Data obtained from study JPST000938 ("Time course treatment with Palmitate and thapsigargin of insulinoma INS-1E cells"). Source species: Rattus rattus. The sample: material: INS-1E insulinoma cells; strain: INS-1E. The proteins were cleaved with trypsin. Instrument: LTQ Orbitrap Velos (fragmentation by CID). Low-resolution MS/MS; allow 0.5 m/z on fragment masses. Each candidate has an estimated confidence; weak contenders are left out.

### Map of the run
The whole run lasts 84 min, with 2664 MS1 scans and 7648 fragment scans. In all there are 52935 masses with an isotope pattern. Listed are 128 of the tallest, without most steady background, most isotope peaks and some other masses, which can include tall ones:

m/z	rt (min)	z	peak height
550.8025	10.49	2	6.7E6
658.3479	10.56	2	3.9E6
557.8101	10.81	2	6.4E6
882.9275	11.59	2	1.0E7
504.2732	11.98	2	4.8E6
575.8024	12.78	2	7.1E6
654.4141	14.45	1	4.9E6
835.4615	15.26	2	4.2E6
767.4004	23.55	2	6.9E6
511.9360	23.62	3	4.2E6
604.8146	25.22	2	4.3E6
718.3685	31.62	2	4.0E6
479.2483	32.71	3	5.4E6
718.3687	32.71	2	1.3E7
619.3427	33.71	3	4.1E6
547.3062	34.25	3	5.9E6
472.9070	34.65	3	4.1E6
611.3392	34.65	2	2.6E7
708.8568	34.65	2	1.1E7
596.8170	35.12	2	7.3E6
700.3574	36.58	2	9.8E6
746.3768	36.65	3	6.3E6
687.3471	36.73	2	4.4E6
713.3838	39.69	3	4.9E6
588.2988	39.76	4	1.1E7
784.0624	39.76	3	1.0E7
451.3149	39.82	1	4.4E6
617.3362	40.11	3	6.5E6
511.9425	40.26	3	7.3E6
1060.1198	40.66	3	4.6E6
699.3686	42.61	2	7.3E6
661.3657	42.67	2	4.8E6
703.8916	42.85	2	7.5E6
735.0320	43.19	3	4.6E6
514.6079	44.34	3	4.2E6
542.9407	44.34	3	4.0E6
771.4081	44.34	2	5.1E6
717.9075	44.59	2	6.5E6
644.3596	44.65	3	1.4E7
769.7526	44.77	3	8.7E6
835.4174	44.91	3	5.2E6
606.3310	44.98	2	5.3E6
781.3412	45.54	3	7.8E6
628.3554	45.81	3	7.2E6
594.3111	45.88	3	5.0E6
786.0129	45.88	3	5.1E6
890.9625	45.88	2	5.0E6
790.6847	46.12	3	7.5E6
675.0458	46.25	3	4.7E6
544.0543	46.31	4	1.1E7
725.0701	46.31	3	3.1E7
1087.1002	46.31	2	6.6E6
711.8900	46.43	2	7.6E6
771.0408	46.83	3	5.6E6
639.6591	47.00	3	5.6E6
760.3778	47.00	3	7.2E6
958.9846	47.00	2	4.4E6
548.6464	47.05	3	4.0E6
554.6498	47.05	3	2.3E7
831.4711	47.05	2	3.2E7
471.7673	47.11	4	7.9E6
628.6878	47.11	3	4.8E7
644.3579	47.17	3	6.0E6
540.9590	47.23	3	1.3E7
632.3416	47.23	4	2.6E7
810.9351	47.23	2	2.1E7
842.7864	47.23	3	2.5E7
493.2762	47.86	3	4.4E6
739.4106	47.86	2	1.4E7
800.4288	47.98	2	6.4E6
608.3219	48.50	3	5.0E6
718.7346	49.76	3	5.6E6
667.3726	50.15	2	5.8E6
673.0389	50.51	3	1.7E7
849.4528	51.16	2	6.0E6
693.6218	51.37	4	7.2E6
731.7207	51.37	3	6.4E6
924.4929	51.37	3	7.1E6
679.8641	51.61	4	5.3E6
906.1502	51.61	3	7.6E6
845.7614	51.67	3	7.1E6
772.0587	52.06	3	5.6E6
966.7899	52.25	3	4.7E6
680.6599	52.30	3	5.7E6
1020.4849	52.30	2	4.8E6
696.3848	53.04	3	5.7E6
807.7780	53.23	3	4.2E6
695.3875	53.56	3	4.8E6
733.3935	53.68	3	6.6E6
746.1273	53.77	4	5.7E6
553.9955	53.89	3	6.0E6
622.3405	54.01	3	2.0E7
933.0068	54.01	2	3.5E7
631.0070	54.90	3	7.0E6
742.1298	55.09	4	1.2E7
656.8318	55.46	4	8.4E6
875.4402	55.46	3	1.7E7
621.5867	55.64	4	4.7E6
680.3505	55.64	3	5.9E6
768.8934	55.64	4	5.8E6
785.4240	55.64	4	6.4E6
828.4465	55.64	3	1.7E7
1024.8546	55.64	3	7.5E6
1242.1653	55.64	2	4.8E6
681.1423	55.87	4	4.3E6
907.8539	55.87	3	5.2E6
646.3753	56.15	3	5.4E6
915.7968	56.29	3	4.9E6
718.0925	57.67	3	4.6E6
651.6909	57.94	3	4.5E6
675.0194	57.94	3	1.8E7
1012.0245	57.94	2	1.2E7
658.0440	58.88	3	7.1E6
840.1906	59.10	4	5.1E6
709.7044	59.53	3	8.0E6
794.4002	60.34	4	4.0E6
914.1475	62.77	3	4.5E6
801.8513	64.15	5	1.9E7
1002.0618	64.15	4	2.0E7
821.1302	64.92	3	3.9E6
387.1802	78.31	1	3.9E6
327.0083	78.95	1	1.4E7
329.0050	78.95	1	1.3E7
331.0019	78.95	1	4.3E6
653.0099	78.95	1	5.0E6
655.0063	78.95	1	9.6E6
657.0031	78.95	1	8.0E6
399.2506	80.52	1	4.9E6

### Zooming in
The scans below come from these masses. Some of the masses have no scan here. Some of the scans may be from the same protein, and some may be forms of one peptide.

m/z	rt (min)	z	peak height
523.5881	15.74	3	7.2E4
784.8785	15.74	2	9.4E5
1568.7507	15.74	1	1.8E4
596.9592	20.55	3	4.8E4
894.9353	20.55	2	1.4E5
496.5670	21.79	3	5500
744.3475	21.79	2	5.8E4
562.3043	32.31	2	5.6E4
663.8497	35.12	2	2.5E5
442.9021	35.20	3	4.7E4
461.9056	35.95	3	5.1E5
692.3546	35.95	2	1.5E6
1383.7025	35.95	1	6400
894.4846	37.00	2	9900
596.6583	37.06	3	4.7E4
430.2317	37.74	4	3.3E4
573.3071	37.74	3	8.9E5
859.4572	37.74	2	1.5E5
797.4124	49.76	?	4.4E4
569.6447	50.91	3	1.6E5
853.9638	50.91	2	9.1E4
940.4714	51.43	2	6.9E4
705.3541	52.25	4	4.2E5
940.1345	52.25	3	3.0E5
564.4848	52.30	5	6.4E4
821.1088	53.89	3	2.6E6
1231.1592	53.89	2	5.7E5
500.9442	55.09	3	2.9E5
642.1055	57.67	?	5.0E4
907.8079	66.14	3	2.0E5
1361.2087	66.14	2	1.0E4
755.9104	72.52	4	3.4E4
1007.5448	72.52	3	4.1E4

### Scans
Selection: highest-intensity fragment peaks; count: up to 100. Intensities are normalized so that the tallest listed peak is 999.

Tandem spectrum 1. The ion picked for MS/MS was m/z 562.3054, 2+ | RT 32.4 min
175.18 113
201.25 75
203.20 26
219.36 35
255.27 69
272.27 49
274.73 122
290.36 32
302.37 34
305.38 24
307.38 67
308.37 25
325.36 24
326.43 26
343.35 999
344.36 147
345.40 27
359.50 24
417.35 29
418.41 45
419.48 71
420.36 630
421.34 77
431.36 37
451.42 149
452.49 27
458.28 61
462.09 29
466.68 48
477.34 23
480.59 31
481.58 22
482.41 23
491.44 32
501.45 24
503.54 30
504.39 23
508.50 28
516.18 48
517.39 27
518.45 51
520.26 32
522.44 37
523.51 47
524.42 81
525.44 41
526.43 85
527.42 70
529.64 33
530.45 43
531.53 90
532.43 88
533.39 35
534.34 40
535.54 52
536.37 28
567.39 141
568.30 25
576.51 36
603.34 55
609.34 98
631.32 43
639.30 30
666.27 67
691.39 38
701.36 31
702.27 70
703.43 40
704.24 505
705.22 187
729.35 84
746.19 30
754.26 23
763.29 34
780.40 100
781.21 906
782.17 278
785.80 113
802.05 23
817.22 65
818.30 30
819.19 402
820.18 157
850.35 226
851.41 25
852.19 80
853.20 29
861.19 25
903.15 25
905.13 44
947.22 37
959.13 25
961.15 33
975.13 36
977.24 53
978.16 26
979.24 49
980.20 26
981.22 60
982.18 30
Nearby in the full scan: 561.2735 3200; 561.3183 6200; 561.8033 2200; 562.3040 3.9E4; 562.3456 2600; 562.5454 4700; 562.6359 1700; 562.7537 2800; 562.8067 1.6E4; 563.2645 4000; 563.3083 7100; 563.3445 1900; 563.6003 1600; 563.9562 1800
Possible sequences:
1. (itraq8)-DFVDAPR [99%]
What each peak is: y3 343.35, b4 781.21, b1 420.36, y6 704.24, b4 isotope 782.17, y6 isotope 705.22, b2 567.39, y1 175.18, b1 isotope 421.34, y4 458.28, y2 272.27, b2 isotope 568.30

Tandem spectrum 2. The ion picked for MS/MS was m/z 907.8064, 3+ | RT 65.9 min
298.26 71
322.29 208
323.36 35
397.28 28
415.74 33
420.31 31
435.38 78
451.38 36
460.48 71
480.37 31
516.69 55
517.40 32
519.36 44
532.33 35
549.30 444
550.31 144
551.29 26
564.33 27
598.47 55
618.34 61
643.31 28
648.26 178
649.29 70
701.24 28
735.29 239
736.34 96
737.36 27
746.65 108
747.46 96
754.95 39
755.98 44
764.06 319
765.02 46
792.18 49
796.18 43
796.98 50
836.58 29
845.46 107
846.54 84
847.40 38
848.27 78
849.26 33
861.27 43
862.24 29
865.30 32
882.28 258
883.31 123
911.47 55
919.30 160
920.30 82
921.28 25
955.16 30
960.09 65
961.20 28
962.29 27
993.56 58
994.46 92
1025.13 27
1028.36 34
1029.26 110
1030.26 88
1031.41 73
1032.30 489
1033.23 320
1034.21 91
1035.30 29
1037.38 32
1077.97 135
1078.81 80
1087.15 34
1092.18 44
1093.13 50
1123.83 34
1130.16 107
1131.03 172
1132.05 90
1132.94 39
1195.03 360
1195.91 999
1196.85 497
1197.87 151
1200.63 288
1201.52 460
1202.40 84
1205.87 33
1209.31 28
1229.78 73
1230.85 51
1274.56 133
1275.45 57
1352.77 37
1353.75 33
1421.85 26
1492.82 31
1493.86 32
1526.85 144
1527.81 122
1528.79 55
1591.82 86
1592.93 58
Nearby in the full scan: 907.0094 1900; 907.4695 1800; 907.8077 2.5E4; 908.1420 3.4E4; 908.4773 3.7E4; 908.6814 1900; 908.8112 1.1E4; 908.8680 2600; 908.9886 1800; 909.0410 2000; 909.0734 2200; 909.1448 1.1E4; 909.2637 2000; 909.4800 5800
Possible sequences:
1. (itraq8)-DVVTEAIYPEAVTM(ox)FSVNLFR [99%]
What each peak is: b7 1032.30, y4 549.30, b7 isotope 1033.23, y13^2 764.06, b19^2 1200.63, y7 882.28, y6 735.29, y2 322.29, y5 648.26, b6 919.30, y13 1526.85, y4 isotope 550.31, b17-H2O^2 1077.97, b9-H2O or b20^2 1274.56, y7 isotope 883.31, y13 isotope 1527.81, y8 1029.26, b11^2 746.65, y14^2 845.46, y6 isotope 736.34, b15^2 994.46, y8 isotope 1030.26, b12 1591.82, b6 isotope 920.30, b5 848.27, y5 isotope 649.29, b3 618.34, b12 isotope 1592.93, b2 519.36, b5 isotope 849.26, y7-NH3 865.30, b16^2 1037.38, b11 isotope 1493.86, b1 420.31, b11 1492.82

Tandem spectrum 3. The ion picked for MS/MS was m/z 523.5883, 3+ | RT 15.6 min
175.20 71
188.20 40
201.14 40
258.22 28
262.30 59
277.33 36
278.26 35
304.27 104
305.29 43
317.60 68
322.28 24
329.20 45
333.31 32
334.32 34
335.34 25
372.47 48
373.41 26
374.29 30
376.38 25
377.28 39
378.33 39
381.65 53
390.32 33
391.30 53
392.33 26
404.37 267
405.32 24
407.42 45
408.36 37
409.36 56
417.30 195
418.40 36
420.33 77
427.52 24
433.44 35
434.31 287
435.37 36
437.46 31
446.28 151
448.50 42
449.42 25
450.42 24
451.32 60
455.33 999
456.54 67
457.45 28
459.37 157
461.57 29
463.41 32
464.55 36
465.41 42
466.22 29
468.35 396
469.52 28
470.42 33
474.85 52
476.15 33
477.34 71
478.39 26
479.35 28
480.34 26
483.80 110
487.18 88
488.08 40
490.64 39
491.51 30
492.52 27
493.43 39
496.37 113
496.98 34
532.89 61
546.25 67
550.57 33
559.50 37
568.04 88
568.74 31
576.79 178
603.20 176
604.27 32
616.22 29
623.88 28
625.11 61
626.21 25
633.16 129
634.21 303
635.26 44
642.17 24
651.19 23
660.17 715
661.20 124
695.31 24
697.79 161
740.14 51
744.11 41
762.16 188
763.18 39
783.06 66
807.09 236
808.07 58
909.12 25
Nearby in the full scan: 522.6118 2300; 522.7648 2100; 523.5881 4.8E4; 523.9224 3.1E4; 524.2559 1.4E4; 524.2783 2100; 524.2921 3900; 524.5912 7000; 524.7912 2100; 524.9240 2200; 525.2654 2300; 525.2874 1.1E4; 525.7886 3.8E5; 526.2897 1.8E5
Possible sequences:
1. (itraq8)-EAEQM(ox)GGELER [99%]
What each peak is: b5^2 455.33, y6 660.17, y8^2 468.35, b3 634.21, b1 434.31, y7^2 404.37, y7 807.09, y3 417.30, b4 762.16, b8^2 576.79, y5 603.20, b10^2 697.79, y8-H2O^2 459.37, b5-H2O^2 446.28, b9^2 633.16, y6 isotope 661.20, b6^2 483.80, y2 304.27, b2-H2O 487.18, y10^2 or b8-H2O^2 568.04, y4 546.25, y7 isotope 808.07, b3 isotope 635.26, b4 isotope 763.18, y3 isotope 418.40, b1 isotope 435.37, y5 isotope 604.27

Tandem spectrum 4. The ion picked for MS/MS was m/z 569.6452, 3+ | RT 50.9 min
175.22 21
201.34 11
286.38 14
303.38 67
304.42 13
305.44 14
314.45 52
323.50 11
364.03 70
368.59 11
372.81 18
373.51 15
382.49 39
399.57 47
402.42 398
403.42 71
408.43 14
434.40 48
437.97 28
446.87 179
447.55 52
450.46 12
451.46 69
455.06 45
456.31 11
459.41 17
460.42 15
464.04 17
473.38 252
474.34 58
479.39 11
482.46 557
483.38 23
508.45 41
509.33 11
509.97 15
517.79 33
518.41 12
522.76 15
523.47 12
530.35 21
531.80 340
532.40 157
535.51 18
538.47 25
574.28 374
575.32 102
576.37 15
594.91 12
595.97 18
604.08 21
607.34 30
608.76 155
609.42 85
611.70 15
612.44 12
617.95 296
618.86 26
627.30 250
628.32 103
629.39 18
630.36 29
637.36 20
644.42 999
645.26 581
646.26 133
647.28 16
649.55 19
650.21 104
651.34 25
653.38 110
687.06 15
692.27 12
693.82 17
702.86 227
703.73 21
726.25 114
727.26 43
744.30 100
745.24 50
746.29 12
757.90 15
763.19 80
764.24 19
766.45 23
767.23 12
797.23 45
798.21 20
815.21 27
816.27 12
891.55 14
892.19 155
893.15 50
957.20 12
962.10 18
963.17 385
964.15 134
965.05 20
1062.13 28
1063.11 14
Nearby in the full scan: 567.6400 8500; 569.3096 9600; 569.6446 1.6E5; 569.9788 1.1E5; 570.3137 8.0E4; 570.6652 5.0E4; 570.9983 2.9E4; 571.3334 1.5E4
Possible sequences:
1. (itraq8)-ETDLEAVATAVQR [99%]
What each peak is: b10-H2O^2 644.42, b6^2 482.46, y3 402.42, b6 963.17, y5 574.28, b7^2 531.80, b9^2 617.95, y6-H2O 627.30, b11^2 702.86, b5^2 446.87, b9-H2O^2 608.76, b5 892.19, b6 isotope 964.15, y7-H2O 726.25, b10^2 653.38, b3 650.21, y6-H2O isotope 628.32, y5 isotope 575.32, y7 744.30, b4 763.19, y3 isotope 403.42, b5 isotope 893.15, y7-H2O isotope 727.26, y8 815.21, b3 isotope 651.34, y12^2 637.36, b4 isotope 764.24, y8 isotope 816.27

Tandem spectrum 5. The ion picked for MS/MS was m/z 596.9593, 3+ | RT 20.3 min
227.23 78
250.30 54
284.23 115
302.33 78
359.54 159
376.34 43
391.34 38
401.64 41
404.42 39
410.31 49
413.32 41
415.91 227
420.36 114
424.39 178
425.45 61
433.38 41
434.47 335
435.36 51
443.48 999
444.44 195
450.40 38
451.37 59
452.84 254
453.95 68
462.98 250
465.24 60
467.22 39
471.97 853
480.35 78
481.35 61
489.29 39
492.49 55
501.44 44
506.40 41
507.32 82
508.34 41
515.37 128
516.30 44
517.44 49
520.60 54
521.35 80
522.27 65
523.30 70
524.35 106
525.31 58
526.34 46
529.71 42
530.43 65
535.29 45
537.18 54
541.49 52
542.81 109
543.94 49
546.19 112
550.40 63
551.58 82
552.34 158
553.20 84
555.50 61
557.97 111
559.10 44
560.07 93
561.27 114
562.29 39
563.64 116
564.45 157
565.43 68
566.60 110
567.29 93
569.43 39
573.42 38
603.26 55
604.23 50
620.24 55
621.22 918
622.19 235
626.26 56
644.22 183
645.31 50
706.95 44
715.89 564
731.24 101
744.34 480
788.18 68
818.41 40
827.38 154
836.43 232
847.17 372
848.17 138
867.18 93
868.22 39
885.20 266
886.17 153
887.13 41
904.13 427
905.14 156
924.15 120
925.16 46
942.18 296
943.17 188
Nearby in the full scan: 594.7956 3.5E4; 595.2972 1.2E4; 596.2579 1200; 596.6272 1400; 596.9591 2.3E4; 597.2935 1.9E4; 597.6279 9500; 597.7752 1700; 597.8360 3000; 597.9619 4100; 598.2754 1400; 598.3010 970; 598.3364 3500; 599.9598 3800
Possible sequences:
1. (itraq8)-DSNPEGPGSERGPSV [99%]
What each peak is: y9^2 443.48, b3 621.22, y10^2 471.97, b11^2 715.89, b12^2 744.34, b6 904.13, b5 847.17, y10 942.18, y9 885.20, b3 isotope 622.19, b14^2 836.43, y10 isotope 943.17, y6 644.22, b6 isotope 905.14, b14-H2O^2 827.38, b5 isotope 848.17, y7 731.24, y8 788.18, y6 isotope 645.31

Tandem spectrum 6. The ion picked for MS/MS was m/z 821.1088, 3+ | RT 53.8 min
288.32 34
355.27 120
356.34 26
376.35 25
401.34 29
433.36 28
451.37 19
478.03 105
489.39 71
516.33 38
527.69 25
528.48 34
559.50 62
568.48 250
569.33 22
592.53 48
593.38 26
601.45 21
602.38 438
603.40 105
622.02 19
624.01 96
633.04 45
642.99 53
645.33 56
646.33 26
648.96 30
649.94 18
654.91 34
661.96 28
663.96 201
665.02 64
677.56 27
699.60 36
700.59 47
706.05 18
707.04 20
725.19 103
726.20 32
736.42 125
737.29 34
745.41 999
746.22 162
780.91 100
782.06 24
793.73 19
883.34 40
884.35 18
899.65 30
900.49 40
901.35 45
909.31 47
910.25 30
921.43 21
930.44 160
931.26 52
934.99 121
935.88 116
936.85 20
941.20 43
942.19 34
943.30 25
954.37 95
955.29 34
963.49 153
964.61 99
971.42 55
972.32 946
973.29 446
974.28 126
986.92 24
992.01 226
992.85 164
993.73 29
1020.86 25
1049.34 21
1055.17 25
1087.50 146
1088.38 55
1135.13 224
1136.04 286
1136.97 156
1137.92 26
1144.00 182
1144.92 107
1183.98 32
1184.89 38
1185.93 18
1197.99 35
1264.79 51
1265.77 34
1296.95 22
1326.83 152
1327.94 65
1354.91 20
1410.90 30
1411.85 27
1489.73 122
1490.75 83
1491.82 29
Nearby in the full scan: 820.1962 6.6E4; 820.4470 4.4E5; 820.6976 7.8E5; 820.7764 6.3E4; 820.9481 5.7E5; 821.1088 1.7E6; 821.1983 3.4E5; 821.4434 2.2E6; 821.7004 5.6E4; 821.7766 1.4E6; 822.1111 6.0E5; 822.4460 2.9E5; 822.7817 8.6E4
Possible sequences:
1. (itraq8)-ALIPTTAPQEPETYEDIIR [99%]
What each peak is: y12^2 745.41, b7 972.32, b7 isotope 973.29, b3 602.38, y9^2 568.48, b18-H2O^2 1135.13, b10^2 663.96, b18^2 1144.00, y16^2 930.44, b10 1326.83, b17^2 1087.50, y12-H2O^2 736.42, y12 1489.73, b3 isotope 603.40, y13^2 780.91, y10-H2O^2 624.01, y12 isotope 1490.75, b2 489.39, b10 isotope 1327.94, y5 645.33, y10 1264.79, y10^2 633.04, y4 516.33, b4 699.60, y2 288.32, y10 isotope 1265.77, y3 401.34, y5 isotope 646.33, b1 376.35

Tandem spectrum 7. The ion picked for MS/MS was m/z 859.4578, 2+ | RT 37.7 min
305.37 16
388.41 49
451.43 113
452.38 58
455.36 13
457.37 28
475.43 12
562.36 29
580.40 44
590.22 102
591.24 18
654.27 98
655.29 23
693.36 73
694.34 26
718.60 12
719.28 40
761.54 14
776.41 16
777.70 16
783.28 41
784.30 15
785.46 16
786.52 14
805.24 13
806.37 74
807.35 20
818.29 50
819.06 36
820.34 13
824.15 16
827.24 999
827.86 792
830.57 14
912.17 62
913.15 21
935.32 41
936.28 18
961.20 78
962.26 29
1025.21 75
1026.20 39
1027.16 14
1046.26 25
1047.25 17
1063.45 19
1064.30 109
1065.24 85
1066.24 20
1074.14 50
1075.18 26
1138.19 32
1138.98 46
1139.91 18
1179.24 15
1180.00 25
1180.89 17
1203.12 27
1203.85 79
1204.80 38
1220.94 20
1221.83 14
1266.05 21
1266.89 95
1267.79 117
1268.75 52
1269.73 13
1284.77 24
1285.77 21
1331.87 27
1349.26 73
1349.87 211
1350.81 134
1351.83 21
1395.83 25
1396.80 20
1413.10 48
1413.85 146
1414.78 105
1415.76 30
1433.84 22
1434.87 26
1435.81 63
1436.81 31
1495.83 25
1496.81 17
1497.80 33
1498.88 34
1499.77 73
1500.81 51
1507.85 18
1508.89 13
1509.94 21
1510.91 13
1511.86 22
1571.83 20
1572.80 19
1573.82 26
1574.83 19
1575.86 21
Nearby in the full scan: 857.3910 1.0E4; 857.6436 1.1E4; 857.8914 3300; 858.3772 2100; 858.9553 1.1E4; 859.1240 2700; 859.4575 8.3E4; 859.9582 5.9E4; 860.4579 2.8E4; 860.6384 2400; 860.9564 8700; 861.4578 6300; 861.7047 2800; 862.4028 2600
Possible sequences:
1. (itraq8)-M(ox)SDEEILEK(itraq8) [99%]
What each peak is: b8 1267.79, y1 451.43, y6 1064.30, y7^2 590.22, b3 654.27, y8 1266.89, y6 isotope 1065.24, y4 806.37, y3 693.36, b5 912.17, b8 isotope 1268.75, y2 580.40, b4 783.28, y2-H2O 562.36, y3 isotope 694.34, b3 isotope 655.29, b5 isotope 913.15, y4 isotope 807.35, b4 isotope 784.30

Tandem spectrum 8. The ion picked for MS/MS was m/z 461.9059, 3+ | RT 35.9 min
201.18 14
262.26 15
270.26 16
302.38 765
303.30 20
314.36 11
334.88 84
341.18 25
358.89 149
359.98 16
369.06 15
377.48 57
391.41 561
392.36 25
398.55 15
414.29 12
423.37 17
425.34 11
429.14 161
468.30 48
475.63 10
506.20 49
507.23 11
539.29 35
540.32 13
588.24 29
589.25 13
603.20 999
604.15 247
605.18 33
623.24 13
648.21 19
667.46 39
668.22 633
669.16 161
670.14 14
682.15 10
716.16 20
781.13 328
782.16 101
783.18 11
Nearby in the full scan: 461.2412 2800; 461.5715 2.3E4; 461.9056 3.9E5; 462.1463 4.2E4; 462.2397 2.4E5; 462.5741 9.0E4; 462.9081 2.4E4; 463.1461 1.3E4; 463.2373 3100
Possible sequences:
1. (itraq8)-YAEIPDESR [99%]
What each peak is: y5 603.20, y5^2 302.38, b3 668.22, b4^2 391.41, y5 isotope 604.15, b3 isotope 669.16, y6^2 358.89, b3^2 334.88, y4 506.20, b1 468.30, b2 539.29, b2 isotope 540.32, y4 isotope 507.23

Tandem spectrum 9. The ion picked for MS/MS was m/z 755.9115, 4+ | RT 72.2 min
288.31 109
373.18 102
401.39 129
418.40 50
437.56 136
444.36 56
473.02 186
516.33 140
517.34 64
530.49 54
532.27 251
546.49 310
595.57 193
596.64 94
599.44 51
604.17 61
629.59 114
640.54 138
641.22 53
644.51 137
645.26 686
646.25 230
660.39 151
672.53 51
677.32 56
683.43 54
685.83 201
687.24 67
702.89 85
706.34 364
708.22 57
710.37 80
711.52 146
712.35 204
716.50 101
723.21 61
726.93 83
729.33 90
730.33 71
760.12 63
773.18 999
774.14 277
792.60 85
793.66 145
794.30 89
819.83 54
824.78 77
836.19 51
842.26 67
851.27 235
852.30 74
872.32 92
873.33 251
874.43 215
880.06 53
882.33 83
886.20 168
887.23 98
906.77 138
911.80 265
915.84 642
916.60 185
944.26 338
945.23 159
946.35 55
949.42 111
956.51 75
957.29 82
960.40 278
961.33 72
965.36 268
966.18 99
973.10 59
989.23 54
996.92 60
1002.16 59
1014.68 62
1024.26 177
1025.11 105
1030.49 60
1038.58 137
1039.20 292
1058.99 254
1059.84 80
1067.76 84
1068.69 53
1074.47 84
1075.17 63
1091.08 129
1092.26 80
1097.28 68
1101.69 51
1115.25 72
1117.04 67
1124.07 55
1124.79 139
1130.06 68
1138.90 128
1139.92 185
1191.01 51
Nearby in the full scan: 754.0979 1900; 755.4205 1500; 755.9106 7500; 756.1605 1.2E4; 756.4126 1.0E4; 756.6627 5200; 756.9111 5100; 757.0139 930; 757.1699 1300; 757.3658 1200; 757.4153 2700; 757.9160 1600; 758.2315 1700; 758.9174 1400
Possible sequences:
1. (itraq8)-LNLVEAFVEDSELRQSLQEDLLR [99%]
What each peak is: y6 773.18, y5 or b3 645.26, y15^2 915.84, b6 944.26, b7^2 546.49, y17^2 1039.20, b14^2 960.40, y6 isotope 774.14, y16^2 965.36, b16-H2O^2 1058.99, b5 873.33, b2 532.27, y14^2 851.27, y11^2 685.83, b15^2 1024.26, y7 886.20, b6 isotope 945.23, y13^2 793.66, b17^2 1124.79, y19^2 1138.90, y7 isotope 887.23, b16^2 1067.76, y18^2 or b7-NH3 1074.47, b13^2 882.33

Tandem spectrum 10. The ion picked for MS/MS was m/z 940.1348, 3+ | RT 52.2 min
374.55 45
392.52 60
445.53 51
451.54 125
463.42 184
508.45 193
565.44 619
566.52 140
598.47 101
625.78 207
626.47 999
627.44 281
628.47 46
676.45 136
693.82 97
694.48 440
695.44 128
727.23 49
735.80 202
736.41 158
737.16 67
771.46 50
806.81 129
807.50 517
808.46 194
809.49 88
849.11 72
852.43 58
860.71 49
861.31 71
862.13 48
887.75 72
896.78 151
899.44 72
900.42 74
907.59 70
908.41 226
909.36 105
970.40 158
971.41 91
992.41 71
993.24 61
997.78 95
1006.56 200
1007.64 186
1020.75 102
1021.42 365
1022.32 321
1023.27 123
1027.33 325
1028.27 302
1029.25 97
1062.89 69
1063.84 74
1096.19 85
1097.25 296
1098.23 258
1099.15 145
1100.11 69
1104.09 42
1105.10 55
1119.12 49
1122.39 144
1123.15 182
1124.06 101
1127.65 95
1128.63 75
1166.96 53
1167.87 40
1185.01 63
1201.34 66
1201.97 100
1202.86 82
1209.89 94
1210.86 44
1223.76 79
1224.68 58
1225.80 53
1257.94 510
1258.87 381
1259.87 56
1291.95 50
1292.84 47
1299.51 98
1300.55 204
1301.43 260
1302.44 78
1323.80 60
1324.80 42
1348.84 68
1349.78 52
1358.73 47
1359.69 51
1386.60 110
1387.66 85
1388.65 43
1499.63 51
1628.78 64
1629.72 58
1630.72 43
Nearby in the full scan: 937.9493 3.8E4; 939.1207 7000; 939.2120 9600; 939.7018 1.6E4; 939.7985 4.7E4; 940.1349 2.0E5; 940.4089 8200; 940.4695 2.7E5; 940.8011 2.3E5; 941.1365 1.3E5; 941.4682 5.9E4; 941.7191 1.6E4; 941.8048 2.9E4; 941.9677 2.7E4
Possible sequences:
1. (itraq8)-SAYPGQITSNM(ox)FCAGYLEGGK(itraq8) [99%]
What each peak is: b3 626.47, y3 565.44, y5 807.50, y4 694.48, b7 1021.42, y7 1027.33, y18^2 1097.25, b3 isotope 627.44, b6 908.41, b11^2 735.80, b16^2 1006.56, y5 isotope 808.46, y2 508.45, b2 463.42, y6 970.40, b14^2 896.78, y3 isotope 566.52, y4-H2O 676.45, y4 isotope 695.44, y1 451.54, b6 isotope 909.36, a3 598.47, b18^2 1127.65, b16-H2O^2 997.78, y6 isotope 971.41, y13^2 849.11, y14^2 899.44, y10 1348.84, b10 1323.80, y10 isotope 1349.78, b10 isotope 1324.80

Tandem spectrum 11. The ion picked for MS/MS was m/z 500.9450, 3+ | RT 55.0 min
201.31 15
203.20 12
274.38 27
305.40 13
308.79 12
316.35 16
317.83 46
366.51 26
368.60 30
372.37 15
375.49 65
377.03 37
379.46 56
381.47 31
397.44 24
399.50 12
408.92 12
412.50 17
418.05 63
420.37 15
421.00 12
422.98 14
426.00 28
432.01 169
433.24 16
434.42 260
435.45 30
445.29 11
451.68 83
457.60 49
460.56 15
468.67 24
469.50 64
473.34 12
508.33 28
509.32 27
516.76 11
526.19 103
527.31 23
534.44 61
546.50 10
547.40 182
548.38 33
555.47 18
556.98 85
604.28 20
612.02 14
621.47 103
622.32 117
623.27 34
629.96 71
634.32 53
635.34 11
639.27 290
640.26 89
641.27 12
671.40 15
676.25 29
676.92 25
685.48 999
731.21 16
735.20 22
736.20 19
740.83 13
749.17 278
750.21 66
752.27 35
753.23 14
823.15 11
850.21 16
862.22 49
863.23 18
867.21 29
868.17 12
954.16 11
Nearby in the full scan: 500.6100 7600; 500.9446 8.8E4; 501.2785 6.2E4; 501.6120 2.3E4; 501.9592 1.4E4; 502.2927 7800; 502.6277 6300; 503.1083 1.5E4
Possible sequences:
1. (itraq8)-ELSDIIHEQI [85%]
2. (itraq8)-ELSDIIHEQL [10%]
Leucine and isoleucine cannot be told apart here.
What each peak is under the best match: b9^2 685.48, y5 639.27, b4 749.17, y7^2 434.42, b2 547.40, b5^2 432.01, y5-NH3 622.32, b8^2 621.47, y4 526.19, y5 isotope 640.26, b7^2 556.98, b4 isotope 750.21, y9^2 534.44, b3 634.32, y6 752.27, y5-NH3 isotope 623.27, b2 isotope 548.38, y4 isotope 527.31, y6 isotope 753.23, b3 isotope 635.34

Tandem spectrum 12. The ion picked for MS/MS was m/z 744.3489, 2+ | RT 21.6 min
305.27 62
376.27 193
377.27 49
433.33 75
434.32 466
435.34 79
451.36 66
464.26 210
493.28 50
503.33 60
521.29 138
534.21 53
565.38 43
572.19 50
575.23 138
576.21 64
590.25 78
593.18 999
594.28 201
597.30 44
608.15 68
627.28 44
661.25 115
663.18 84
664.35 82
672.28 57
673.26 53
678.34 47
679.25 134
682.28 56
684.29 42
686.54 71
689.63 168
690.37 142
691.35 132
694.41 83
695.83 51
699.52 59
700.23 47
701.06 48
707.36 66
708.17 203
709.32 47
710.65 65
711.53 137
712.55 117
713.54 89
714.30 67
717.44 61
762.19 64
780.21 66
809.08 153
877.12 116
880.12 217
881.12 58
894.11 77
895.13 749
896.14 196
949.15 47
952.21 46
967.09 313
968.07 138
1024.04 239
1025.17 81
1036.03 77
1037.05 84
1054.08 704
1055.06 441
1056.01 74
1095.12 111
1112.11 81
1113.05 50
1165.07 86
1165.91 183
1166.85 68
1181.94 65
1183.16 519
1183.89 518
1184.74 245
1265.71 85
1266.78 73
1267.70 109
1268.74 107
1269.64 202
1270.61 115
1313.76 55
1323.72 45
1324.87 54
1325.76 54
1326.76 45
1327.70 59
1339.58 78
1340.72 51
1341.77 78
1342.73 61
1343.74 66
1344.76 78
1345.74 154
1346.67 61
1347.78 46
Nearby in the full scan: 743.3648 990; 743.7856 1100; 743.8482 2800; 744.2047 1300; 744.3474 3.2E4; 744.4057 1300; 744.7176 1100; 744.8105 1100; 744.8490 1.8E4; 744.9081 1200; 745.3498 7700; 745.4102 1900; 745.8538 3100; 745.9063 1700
Possible sequences:
1. (itraq8)-ESSATDEAW(diox)R [90%]
What each peak is: y4 593.18, b6 895.13, y9 1054.08, b1 434.32, y9 isotope 1055.06, y8 967.09, b7 1024.04, y7 880.12, y5 708.17, y4 isotope 594.28, b6 isotope 896.14, y6 809.08, y8 isotope 968.07, b2 521.29, b4 679.25, b6-H2O 877.12, b4-H2O 661.25, b8 1095.12, b7 isotope 1025.17, b1 isotope 435.34, b3 608.15, b5 780.21, b5-H2O 762.19, y7 isotope 881.12, y5 isotope 709.32, y8-H2O 949.15

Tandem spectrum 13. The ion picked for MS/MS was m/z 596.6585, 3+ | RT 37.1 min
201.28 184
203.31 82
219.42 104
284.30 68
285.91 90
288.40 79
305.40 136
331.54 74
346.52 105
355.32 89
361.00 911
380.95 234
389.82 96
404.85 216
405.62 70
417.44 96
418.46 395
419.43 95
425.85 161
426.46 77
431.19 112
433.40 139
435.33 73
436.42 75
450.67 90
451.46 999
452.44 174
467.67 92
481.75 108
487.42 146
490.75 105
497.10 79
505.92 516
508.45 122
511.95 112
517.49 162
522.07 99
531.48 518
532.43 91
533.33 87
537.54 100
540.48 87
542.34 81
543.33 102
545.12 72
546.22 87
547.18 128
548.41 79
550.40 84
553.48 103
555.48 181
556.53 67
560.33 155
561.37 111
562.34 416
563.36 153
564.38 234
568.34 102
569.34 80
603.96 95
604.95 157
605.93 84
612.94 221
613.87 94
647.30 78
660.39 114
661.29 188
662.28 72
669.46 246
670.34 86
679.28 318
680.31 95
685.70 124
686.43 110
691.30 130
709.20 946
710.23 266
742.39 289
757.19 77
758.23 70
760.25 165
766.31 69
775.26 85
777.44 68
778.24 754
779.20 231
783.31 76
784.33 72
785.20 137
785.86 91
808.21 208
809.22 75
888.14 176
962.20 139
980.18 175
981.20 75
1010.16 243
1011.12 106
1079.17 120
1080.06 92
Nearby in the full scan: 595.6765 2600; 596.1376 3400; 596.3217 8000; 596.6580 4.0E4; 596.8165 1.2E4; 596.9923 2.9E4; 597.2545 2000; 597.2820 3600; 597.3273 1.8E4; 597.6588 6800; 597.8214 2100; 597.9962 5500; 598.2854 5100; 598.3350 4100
Possible sequences:
1. (itraq8)-LC(cam)TVN(deam)SVEEK(itraq8) [95%]
What each peak is: y1 451.46, y3 709.20, b4 778.24, b7-H2O^2 531.48, y6^2 505.92, b3 679.28, y3 isotope 710.23, b9^2 669.46, b4 isotope 779.20, y4 808.21, b6 980.18, y1 isotope 452.44, b4-H2O 760.25, y9^2 685.70, b6^2 490.75, b3 isotope 680.31, y4 isotope 809.22, b6 isotope 981.20

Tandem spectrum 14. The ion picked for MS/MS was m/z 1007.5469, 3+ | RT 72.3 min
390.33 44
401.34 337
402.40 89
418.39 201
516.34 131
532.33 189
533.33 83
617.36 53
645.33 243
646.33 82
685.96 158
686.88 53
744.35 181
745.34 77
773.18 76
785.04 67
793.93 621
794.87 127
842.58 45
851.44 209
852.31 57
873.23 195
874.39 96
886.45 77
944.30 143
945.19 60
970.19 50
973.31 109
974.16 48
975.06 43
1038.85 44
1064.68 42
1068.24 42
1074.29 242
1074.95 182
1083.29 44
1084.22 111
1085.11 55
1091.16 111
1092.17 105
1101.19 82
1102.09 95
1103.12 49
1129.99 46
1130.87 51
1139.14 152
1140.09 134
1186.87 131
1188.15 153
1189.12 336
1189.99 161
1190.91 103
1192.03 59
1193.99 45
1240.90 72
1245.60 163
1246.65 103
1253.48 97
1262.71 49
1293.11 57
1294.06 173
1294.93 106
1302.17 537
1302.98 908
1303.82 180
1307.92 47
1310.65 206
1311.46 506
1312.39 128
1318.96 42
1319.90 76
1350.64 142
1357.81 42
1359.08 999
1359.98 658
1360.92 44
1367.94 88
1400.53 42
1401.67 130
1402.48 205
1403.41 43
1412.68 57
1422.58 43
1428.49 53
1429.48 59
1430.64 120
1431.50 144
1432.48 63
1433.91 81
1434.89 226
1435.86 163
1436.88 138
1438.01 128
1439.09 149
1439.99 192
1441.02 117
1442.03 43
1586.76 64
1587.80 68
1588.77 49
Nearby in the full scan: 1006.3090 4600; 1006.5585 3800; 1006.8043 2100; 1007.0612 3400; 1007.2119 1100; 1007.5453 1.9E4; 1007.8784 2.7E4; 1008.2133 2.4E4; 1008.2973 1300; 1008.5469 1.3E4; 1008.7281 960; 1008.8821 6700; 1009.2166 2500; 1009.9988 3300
Same neutral mass as scan 9, at another charge and at about the same time. The peaks in common include scan 9's b2, b16^2, y7, y11^2, y13^2, y14^2 and y19^2.
Possible sequences:
1. (itraq8)-LNLVEAFVEDSELRQSLQEDLLR [99%]
What each peak is: y13^2 793.93, y22^2 1302.17, y3 401.34, y5 or b3 645.33, b10 1434.89, y14^2 851.44, b20^2 1310.65, b1 418.39, b2 532.33, y18^2 1074.95, b4 744.35, b10 isotope 1435.86, y21^2 1245.60, y11^2 685.96, y19^2 1139.14, y4 516.34, y8 973.31, b19^2 1253.48, y3 isotope 402.40, b2 isotope 533.33, y7 886.45, b4 isotope 745.34, b9 1319.90, y13 isotope 1587.80, y13 1586.76, a3 617.36, y8 isotope 974.16, a1 390.33, b16^2 1068.24

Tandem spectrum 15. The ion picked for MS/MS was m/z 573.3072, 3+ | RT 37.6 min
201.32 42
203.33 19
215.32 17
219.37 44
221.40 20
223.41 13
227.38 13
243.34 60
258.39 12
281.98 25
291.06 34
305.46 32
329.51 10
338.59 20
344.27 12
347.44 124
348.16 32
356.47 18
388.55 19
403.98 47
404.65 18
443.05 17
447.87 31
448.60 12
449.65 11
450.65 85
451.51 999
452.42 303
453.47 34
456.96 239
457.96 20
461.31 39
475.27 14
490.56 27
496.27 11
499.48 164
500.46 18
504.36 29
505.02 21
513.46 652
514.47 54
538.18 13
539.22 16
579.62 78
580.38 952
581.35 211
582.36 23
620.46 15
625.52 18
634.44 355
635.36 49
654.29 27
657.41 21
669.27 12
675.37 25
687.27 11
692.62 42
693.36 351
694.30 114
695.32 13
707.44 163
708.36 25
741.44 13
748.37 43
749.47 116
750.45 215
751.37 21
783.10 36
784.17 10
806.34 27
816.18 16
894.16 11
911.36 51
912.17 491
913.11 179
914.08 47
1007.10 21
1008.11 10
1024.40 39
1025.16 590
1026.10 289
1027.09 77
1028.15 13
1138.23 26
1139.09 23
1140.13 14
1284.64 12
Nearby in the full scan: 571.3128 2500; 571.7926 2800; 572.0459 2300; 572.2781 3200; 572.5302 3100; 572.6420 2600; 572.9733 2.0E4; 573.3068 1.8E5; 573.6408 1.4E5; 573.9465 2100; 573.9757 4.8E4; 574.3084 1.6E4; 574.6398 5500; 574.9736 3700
The same neutral mass as scan 7, at another charge and at about the same time. Recurring here: that scan's b3, b5, y1, y2, y3 and y4.
Possible sequences:
1. (itraq8)-M(ox)SDEEILEK(itraq8) [99%]
What each peak is: y1 451.51, y2 580.38, b6^2 513.46, b6 1025.16, b5 912.17, b8^2 634.44, y3 693.36, y1 isotope 452.42, b6 isotope 1026.10, b5^2 456.96, y2 isotope 581.35, b5 isotope 913.11, y3^2 347.44, y3 isotope 694.30, y4^2 403.98, b6-H2O^2 504.36, y4 806.34, b3 654.29, y3-H2O 675.37

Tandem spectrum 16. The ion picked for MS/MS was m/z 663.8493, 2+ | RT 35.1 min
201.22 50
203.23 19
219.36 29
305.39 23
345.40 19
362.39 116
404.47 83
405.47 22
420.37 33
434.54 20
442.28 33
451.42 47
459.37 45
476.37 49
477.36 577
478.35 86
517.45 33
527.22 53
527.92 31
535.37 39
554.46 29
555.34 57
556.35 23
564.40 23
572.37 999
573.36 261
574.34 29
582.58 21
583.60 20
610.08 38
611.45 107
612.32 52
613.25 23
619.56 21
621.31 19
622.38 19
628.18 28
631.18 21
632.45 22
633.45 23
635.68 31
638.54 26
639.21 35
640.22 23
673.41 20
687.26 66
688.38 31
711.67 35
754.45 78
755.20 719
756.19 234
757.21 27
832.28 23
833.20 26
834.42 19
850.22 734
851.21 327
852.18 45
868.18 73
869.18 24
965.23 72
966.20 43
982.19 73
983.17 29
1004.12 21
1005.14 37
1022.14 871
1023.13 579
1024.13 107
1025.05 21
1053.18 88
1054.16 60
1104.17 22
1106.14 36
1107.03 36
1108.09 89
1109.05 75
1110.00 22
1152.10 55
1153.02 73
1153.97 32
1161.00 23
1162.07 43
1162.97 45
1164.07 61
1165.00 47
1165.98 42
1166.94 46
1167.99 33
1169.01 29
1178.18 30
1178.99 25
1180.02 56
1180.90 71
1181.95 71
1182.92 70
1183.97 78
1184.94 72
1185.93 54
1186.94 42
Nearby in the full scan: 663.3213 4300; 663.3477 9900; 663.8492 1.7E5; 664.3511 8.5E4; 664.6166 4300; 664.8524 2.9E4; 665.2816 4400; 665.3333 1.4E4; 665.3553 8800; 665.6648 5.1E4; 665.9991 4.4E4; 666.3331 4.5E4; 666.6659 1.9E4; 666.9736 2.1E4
Possible sequences:
1. (itraq8)-GDYDLNAVR [99%]
What each peak is: y5 572.37, y7 850.22, b4 755.20, b2 477.36, y7 isotope 851.21, y5 isotope 573.36, b4 isotope 756.19, b1 362.39, b7 1053.18, b2 isotope 478.35, b6 982.19, b5 868.18, y6 687.26, b7 isotope 1054.16, y6 isotope 688.38, b6 isotope 983.17, y7-NH3 833.20, b5 isotope 869.18, y7-H2O 832.28

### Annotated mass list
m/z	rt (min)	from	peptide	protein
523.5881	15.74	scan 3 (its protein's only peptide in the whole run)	(itraq8)-EAEQM(ox)GGELER	Numa1 (rests on one peptide)
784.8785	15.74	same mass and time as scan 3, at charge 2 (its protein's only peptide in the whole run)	(itraq8)-EAEQM(ox)GGELER	Numa1 (rests on one peptide)
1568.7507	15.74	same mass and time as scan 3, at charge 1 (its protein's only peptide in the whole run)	(itraq8)-EAEQM(ox)GGELER	Numa1 (rests on one peptide)
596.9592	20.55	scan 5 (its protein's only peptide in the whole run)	(itraq8)-DSNPEGPGSERGPSV	Tssc4 (rests on one peptide)
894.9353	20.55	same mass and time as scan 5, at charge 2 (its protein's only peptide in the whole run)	(itraq8)-DSNPEGPGSERGPSV	Tssc4 (rests on one peptide)
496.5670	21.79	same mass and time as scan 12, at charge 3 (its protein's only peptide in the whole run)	(itraq8)-ESSATDEAW(diox)R	Nup160 (rests on one peptide)
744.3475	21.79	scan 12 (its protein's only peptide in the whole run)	(itraq8)-ESSATDEAW(diox)R	Nup160 (rests on one peptide)
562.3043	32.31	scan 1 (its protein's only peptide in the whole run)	(itraq8)-DFVDAPR	Sacm1l (rests on one peptide)
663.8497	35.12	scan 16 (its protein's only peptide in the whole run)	(itraq8)-GDYDLNAVR	Rela (rests on one peptide)
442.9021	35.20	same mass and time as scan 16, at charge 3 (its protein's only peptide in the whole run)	(itraq8)-GDYDLNAVR	Rela (rests on one peptide)
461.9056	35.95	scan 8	(itraq8)-YAEIPDESR	Dock11
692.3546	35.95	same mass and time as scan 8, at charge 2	(itraq8)-YAEIPDESR	Dock11
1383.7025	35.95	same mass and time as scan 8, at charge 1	(itraq8)-YAEIPDESR	Dock11
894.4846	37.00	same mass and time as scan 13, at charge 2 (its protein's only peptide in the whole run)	(itraq8)-LC(cam)TVN(deam)SVEEK(itraq8)	Smarca4 (rests on one peptide)
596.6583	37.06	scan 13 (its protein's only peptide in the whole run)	(itraq8)-LC(cam)TVN(deam)SVEEK(itraq8)	Smarca4 (rests on one peptide)
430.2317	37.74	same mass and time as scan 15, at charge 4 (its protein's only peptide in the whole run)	(itraq8)-M(ox)SDEEILEK(itraq8)	Pak1 (rests on one peptide)
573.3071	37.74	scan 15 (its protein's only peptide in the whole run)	(itraq8)-M(ox)SDEEILEK(itraq8)	Pak1 (rests on one peptide)
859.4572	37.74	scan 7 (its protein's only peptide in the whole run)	(itraq8)-M(ox)SDEEILEK(itraq8)	Pak1 (rests on one peptide)
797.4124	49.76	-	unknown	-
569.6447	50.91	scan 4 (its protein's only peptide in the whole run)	(itraq8)-ETDLEAVATAVQR	Exoc3 (rests on one peptide)
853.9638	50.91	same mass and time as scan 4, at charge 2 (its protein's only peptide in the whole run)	(itraq8)-ETDLEAVATAVQR	Exoc3 (rests on one peptide)
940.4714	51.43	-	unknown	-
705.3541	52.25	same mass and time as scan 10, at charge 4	(itraq8)-SAYPGQITSNM(ox)FCAGYLEGGK(itraq8)	PRSS1 of Bos taurus, a contaminant
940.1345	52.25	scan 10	(itraq8)-SAYPGQITSNM(ox)FCAGYLEGGK(itraq8)	PRSS1 of Bos taurus, a contaminant
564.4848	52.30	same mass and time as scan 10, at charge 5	(itraq8)-SAYPGQITSNM(ox)FCAGYLEGGK(itraq8)	PRSS1 of Bos taurus, a contaminant
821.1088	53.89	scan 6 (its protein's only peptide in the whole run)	(itraq8)-ALIPTTAPQEPETYEDIIR	Ddc (rests on one peptide)
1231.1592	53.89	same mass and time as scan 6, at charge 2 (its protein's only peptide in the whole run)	(itraq8)-ALIPTTAPQEPETYEDIIR	Ddc (rests on one peptide)
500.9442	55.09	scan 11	(itraq8)-ELSDIIHEQI	Dock11
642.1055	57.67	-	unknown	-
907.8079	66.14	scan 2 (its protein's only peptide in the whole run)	(itraq8)-DVVTEAIYPEAVTM(ox)FSVNLFR	Ppp2r5d (rests on one peptide)
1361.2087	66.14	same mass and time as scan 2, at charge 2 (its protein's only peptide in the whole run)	(itraq8)-DVVTEAIYPEAVTM(ox)FSVNLFR	Ppp2r5d (rests on one peptide)
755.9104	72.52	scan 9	(itraq8)-LNLVEAFVEDSELRQSLQEDLLR	Msh2
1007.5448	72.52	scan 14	(itraq8)-LNLVEAFVEDSELRQSLQEDLLR	Msh2

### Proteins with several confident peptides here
- Scans 8 and 11: 2 peptides of Dedicator of cytokinesis 11 (Dock11, A0A0G2JV16, Rattus norvegicus). These scans cover residues 1013-1021 and 2039-2048 of its 2086 residues.